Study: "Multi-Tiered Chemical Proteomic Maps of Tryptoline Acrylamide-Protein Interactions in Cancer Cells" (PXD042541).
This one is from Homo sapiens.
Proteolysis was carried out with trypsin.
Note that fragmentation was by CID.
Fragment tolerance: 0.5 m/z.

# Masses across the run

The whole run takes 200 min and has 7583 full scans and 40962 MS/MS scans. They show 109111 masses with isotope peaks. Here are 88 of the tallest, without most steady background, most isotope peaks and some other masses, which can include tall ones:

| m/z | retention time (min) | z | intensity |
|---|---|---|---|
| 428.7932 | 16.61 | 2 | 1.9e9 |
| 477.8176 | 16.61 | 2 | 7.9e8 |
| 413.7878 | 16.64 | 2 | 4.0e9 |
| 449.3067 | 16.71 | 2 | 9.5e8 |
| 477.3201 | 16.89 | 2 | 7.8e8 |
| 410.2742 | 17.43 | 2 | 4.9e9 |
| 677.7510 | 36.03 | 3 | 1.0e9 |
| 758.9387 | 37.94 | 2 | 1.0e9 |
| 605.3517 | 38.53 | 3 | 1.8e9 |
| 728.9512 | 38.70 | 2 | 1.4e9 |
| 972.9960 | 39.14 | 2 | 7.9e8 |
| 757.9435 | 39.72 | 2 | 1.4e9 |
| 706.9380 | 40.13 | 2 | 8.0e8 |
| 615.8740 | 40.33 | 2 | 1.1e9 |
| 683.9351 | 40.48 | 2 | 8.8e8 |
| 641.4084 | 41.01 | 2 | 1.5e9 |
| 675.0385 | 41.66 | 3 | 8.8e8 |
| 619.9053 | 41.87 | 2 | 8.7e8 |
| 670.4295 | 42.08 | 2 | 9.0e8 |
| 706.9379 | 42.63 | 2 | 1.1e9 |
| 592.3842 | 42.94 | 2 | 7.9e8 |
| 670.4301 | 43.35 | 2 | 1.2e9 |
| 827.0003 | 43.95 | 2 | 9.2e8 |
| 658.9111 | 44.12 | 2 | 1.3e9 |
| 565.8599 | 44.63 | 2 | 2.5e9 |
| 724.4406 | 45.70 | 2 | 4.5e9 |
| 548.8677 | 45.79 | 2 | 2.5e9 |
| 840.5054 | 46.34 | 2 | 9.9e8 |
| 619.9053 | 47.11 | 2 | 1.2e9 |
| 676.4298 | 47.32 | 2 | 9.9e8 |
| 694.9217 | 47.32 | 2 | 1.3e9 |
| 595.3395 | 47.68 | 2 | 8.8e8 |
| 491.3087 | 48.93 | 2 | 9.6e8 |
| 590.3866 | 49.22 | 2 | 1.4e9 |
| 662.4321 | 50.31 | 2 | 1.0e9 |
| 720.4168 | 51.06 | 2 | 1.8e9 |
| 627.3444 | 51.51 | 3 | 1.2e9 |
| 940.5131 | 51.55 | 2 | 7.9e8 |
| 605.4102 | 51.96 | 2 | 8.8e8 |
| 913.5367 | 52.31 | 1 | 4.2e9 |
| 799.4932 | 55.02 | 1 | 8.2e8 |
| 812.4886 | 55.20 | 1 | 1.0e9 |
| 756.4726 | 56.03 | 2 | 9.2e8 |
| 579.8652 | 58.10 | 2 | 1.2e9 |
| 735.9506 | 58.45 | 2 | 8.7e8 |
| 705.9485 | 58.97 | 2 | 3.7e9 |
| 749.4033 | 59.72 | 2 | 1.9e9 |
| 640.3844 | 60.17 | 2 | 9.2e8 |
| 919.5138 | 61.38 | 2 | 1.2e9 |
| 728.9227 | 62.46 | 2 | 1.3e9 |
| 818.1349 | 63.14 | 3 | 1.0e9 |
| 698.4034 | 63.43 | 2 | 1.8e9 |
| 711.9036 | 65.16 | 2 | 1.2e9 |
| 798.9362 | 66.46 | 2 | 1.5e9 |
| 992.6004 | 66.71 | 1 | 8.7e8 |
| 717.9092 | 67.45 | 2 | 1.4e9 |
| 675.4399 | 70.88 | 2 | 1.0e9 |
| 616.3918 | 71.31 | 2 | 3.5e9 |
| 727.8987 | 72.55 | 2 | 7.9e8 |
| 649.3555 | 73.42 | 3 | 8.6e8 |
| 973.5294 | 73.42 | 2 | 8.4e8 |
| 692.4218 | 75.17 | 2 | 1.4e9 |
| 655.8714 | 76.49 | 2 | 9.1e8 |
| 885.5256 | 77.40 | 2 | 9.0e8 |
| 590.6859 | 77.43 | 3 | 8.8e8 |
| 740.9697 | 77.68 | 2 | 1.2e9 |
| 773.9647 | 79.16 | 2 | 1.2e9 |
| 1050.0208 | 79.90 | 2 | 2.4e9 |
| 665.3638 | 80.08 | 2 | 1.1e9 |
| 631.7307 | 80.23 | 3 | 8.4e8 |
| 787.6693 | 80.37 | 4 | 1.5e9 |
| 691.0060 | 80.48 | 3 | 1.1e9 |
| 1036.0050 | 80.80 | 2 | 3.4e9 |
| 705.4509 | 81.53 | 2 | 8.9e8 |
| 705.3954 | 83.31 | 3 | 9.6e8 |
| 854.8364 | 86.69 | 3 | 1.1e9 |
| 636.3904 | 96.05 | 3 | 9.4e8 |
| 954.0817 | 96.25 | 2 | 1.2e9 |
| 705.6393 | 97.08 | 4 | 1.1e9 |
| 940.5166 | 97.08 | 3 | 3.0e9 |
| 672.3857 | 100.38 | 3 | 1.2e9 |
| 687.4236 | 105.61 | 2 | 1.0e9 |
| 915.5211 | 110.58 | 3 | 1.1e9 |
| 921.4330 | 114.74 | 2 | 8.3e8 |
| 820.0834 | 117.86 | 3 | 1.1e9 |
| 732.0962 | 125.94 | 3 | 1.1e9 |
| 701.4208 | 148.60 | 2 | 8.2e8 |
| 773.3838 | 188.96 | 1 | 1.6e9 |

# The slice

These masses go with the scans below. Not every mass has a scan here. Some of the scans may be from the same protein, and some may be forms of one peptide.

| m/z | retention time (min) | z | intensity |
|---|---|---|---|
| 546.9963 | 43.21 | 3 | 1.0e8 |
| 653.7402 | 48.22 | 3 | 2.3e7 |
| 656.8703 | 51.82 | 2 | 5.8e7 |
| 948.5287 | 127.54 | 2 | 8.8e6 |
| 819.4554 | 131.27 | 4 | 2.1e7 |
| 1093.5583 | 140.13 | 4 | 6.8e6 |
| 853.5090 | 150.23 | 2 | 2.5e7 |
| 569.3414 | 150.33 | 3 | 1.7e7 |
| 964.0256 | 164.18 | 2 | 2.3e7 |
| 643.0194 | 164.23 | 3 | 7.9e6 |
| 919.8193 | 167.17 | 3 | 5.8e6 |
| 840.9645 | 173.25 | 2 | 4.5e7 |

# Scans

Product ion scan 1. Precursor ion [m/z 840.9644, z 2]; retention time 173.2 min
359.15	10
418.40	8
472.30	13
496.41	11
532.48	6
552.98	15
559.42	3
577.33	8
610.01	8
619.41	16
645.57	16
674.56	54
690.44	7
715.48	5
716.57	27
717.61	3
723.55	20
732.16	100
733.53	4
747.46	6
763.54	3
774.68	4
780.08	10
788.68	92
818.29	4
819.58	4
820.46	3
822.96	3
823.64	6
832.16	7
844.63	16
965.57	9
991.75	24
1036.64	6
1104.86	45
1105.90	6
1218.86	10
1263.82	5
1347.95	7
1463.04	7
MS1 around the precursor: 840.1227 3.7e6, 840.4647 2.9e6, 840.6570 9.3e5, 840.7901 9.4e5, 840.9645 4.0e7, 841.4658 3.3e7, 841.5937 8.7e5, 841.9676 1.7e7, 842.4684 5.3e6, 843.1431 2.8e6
Interpretation: [+304.2071]-LNLAQFLNEDLS
How sure: 99%
Next best: none found
Marked peaks: b7 at 1104.86; b4 at 716.57; b6 at 991.75; b3 at 645.57; b5 at 844.63; b8 at 1218.86; y8 at 965.57; b1 at 418.40; y5 at 577.33; b9 at 1347.95; parent-H2O²⁺ at 832.16; y6 at 690.44; b10 at 1463.04; b2 at 532.48; y9 at 1036.64; b7 M+1 at 1105.90; y11 at 1263.82; y7-H2O at 819.58; y5-H2O at 559.42; b4 M+1 at 717.61

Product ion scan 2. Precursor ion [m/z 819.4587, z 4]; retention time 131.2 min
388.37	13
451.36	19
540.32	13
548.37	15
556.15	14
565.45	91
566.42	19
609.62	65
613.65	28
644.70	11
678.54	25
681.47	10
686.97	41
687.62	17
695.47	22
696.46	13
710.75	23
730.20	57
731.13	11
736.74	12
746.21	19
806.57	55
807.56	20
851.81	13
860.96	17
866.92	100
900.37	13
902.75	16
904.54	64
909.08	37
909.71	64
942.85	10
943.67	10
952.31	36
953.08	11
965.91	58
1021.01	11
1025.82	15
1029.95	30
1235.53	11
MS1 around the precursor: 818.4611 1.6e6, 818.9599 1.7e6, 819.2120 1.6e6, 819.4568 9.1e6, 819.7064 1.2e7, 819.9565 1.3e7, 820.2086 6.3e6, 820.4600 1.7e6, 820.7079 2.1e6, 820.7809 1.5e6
Interpretation: [+304.2071]-LLGSMPENAQIDDDVFDK[+304.2071]INK[+304.2071]
How sure: 99%
Next best: none found
Marked peaks: y2 at 565.45; b9²⁺ at 609.62; y11²⁺ at 965.91; b11²⁺ at 730.20; b5 at 806.57; y12³⁺ or y6²⁺ at 686.97; y10²⁺ at 909.08; b15²⁺ at 952.31; y12²⁺ at 1029.95; y5²⁺ at 613.65; y3 at 678.54; y13³⁺ at 710.75; b5 M+1 at 807.56; y1 at 451.36; y2 M+1 at 566.42; b14²⁺ at 902.75; b16²⁺ at 1025.82; y2-NH3 at 548.37; y4²⁺ at 556.15; y9²⁺ at 851.81; y7²⁺ at 736.74; y16²⁺ at 1235.53

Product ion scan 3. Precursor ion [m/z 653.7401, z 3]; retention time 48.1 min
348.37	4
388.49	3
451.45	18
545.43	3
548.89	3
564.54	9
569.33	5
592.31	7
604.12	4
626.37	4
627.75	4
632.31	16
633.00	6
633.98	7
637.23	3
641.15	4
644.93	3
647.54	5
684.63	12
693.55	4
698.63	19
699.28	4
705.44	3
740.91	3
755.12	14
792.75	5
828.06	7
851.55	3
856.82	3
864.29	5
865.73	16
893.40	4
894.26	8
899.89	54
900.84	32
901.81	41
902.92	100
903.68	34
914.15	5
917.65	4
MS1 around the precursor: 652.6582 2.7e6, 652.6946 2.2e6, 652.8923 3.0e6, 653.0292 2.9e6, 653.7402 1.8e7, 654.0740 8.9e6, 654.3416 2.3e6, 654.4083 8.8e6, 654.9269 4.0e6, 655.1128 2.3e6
Interpretation: [+304.2071]-ASELK[+304.2071]EEIK[+304.2071]
How sure: 99%
Next best: none found
Marked peaks: b7²⁺ at 698.63; y1 at 451.45; b8²⁺ at 755.12; y6²⁺ at 684.63; y2 at 564.54; b6²⁺ at 633.98; b3 at 592.31; y8²⁺ at 792.75; y3 at 693.55; a1 at 348.37; b4 at 705.44

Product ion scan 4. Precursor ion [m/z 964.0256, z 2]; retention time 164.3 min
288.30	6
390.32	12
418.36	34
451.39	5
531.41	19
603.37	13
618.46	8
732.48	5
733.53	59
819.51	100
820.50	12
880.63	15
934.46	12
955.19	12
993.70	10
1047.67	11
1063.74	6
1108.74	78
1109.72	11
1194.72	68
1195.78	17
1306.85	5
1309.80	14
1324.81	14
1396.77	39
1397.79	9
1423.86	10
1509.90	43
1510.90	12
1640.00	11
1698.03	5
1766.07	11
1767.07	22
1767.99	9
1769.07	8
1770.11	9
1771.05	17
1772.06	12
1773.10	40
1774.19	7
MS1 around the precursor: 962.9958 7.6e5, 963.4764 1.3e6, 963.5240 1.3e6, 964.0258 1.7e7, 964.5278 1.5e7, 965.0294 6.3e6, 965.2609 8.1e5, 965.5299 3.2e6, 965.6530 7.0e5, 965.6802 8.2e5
Interpretation: [+304.2071]-LLSDFLDSEVSELR
How sure: 99%
Next best: none found
Marked peaks: y7 at 819.51; b7 at 1108.74; y10 at 1194.72; b4 at 733.53; y13 at 1509.90; y12 at 1396.77; b1 at 418.36; b2 at 531.41; b8 at 1195.78; b5 at 880.63; b9 at 1324.81; y11 at 1309.80; y5 at 603.37; y8 at 934.46; y7 M+1 at 820.50; parent-H2O²⁺ at 955.19; a1 at 390.32; b12 at 1640.00; b7 M+1 at 1109.72; y9 at 1047.67; b6 at 993.70; b10 at 1423.86; y12 M+1 at 1397.79; b3 at 618.46; y2 at 288.30; b9-H2O at 1306.85; y6 at 732.48

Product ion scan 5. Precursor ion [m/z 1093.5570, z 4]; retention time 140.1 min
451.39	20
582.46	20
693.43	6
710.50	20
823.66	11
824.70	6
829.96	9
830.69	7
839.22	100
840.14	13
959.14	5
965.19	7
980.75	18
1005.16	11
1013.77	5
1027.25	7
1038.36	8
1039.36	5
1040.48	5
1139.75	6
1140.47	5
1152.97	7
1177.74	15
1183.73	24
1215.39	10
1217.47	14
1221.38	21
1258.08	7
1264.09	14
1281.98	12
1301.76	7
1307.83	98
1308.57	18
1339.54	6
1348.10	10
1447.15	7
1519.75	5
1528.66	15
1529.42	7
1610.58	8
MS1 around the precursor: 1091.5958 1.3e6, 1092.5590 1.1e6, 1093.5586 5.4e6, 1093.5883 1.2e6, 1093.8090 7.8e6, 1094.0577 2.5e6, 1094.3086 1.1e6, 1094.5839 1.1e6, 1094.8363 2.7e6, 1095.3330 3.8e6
Interpretation: [+304.2071]-N[+0.9840]LYDSMESK[+304.2071]PSVDSGTLEDNTYYTDLLQMK[+304.2071]
How sure: 50%
Next best: [+304.2071]-NLYDSMESK[+304.2071]PSVDSGTLEDN[+0.9840]TYYTDLLQMK[+304.2071] (confidence 15%)
The fragments leave the site open.
Marked peaks for the leading candidate: b9²⁺ at 839.22; b29³⁺ at 1307.83; y1 at 451.39; y3 at 710.50; y2 at 582.46; b22²⁺ at 1528.66; b17²⁺ or a8 at 1217.47; b18²⁺ at 1281.98; y4 at 823.66; y21²⁺ at 1348.10; b23²⁺ at 1610.58; b21²⁺ at 1447.15; y4 M+1 at 824.70; y3-NH3 at 693.43; y17-H2O²⁺ at 1139.75; b22-H2O²⁺ at 1519.75

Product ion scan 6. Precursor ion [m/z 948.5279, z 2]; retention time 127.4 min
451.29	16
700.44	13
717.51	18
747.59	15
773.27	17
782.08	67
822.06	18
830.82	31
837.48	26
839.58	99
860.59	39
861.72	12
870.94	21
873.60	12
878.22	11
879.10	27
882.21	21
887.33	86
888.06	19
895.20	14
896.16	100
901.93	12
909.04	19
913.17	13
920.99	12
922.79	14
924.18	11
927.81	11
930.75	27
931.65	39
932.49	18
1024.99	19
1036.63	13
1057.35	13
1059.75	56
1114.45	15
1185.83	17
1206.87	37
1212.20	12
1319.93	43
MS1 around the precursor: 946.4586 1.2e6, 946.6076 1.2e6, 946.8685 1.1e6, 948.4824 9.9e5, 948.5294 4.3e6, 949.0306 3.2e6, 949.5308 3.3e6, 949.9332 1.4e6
Against scan 1, the neutral mass is about 215.13 Da heavier. Shared peaks include scan 1's y9. Moved by the same mass: that scan's b2 to 747.59 (b4 here), b3 to 860.59 (b5 here), b4 to 931.65 (b6 here), b5 to 1059.75 (b7 here), b6 to 1206.87 (b8 here).
Interpretation: SK[+304.2071]LNLAQFLNEDLS
How sure: 99%
Next best: none found
Marked peaks: b13²⁺ or y13-H2O²⁺ at 896.16; b12²⁺ at 839.58; b11²⁺ at 782.08; b7 at 1059.75; b9 at 1319.93; b5 at 860.59; b6 at 931.65; b8 at 1206.87; y7 at 837.48; b6 M+1 at 932.49; b10²⁺ at 717.51; b4 at 747.59; y9 at 1036.63; b5 M+1 at 861.72

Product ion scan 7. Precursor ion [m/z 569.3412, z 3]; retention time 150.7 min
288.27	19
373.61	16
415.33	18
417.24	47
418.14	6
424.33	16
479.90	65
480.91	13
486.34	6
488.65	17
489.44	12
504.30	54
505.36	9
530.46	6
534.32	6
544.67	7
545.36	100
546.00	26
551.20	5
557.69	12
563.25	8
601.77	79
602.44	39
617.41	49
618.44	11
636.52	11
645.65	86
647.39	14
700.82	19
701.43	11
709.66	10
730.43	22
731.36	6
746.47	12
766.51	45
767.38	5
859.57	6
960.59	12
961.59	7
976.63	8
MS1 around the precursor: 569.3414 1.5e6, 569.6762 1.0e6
Interpretation: [+304.2071]-TQIVTEIISEIR
How sure: 99%
Next best: none found
Marked peaks: b7²⁺ at 545.36; b9²⁺ at 645.65; b8²⁺ at 601.77; b6-H2O²⁺ at 479.90; y4 at 504.30; y5 at 617.41; y3 at 417.24; b11²⁺ at 766.51; y6 at 730.43; b10-H2O²⁺ at 700.82; y2 at 288.27; b6²⁺ at 488.65; b5²⁺ at 424.33; b3 at 647.39; b4 at 746.47; y8 at 960.59; y5 M+1 at 618.44; b9-H2O²⁺ at 636.52; y4 M+1 at 505.36; b6 at 976.63; y8 M+1 at 961.59; y6 M+1 at 731.36; b2 at 534.32; y9²⁺ at 530.46; y3 M+1 at 418.14; y4-H2O at 486.34; y7 at 859.57

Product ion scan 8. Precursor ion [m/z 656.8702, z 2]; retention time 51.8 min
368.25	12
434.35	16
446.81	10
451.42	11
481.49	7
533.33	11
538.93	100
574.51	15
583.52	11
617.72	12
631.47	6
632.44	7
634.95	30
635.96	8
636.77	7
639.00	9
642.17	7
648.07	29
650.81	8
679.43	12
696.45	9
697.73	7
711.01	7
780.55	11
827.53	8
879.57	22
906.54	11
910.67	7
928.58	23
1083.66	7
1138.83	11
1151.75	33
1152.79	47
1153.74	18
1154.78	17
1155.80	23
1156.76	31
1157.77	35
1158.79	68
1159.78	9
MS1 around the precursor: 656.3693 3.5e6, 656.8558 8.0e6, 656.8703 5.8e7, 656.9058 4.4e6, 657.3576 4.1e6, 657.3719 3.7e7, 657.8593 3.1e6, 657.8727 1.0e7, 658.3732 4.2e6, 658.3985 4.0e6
Interpretation: [+304.2071]-EVYMTPLR
How sure: 99%
Next best: none found
Marked peaks: parent-H2O²⁺ at 648.07; b5 at 928.58; y7 at 879.57; b1 at 434.35; y3-NH3 at 368.25; y6 at 780.55; b2 at 533.33; b7 at 1138.83; b3 at 696.45; b4 at 827.53; b5-H2O at 910.67

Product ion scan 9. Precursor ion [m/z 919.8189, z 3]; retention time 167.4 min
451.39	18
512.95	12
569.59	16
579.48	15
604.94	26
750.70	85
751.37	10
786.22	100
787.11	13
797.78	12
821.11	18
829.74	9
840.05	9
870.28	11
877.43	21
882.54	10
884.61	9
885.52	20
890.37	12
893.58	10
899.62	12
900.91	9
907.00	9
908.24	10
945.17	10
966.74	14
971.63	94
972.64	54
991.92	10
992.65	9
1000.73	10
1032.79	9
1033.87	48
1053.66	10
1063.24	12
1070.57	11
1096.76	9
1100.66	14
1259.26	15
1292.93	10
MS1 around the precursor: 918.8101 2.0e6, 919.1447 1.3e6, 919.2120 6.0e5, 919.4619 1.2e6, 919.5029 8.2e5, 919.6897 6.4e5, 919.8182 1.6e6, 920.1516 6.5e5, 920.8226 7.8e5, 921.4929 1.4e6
Interpretation: [+304.2071]-TNVLYELAQYASEPSEQELLR
How sure: 60%
Next best: none found
Marked peaks: b11²⁺ at 786.22; y8 at 971.63; b10²⁺ at 750.70; y8 M+1 at 972.64; y9 at 1100.66; b12²⁺ at 829.74

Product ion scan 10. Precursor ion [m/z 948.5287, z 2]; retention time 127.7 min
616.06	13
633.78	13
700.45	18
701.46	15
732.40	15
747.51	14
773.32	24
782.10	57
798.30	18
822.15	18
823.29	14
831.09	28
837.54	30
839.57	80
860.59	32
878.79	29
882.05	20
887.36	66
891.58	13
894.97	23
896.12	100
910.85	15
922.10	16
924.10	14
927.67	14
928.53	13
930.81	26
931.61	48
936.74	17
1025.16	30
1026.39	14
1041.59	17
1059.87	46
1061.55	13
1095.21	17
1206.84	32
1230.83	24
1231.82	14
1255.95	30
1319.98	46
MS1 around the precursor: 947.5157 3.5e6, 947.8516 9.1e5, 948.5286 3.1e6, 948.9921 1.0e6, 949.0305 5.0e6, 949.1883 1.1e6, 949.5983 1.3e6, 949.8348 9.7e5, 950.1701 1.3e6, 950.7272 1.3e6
Same precursor as scan 6 and at about the same time. The peaks in common include scan 6's b5, b6, b7, b8, b9, b11²⁺, b12²⁺ and y7.
Interpretation: SK[+304.2071]LNLAQFLNEDLS
How sure: 99%
Next best: none found
Marked peaks: b13²⁺ or y13-H2O²⁺ at 896.12; b12²⁺ at 839.57; b11²⁺ at 782.10; b6 at 931.61; b9 at 1319.98; b7 at 1059.87; b8 at 1206.84; b5 at 860.59; y7 at 837.54; b4 at 747.51; b3 at 633.78

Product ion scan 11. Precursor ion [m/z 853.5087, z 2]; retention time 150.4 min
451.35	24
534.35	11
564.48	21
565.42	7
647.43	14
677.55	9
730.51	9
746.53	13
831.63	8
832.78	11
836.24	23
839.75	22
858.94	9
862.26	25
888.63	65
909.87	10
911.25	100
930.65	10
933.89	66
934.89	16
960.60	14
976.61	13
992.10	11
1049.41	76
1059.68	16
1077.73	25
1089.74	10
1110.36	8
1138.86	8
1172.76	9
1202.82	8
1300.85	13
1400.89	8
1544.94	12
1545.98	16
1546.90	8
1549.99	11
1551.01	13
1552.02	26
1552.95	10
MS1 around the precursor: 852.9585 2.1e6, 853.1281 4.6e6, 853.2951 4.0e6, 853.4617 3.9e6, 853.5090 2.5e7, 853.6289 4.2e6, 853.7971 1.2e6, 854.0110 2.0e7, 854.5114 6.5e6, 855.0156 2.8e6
The same neutral mass as scan 7, in a different charge state and at about the same time. The peaks in common include scan 7's b2, b3, b4, b6, y6 and y8.
Interpretation: [+304.2071]-TQIVTEIISEIR
How sure: 90%
Next best: none found
Marked peaks: y9 at 1059.68; b3 at 647.43; y8 at 960.60; y11 at 1300.85; b4 at 746.53; b6 at 976.61; b2 at 534.35; b7 at 1089.74; y10 at 1172.76; y6 at 730.51; b8 at 1202.82; b10-H2O at 1400.89

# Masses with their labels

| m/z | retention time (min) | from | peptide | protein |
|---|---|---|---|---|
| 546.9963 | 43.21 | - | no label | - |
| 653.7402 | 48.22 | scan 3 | [+304.2071]-ASELK[+304.2071]EEIK[+304.2071] | NCAPG |
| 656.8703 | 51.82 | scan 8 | [+304.2071]-EVYMTPLR | NCAPG |
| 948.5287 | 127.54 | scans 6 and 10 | SK[+304.2071]LNLAQFLNEDLS | NCAPG |
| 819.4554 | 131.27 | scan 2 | [+304.2071]-LLGSMPENAQIDDDVFDK[+304.2071]INK[+304.2071] | NCAPG |
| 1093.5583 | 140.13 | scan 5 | [+304.2071]-N[+0.9840]LYDSMESK[+304.2071]PSVDSGTLEDNTYYTDLLQMK[+304.2071] (only a guess) | SPDL1, if the peptide is right |
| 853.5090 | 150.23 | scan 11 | [+304.2071]-TQIVTEIISEIR | NCAPG |
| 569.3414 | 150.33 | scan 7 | [+304.2071]-TQIVTEIISEIR | NCAPG |
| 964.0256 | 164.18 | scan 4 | [+304.2071]-LLSDFLDSEVSELR | NCAPG |
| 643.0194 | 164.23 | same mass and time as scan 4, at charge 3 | [+304.2071]-LLSDFLDSEVSELR | NCAPG |
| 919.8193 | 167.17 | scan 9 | [+304.2071]-TNVLYELAQYASEPSEQELLR (uncertain) | POR, if the peptide is right |
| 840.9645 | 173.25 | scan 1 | [+304.2071]-LNLAQFLNEDLS | NCAPG |

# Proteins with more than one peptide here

- Scans 1, 2, 3, 4, 6, 7, 8, 10 and 11: 7 peptides of Condensin complex subunit 3 (NCAPG, Q9BPX3). These scans cover residues 125-145, 459-470, 518-526, 695-708, 927-934 and 1002-1015 of its 1015 residues.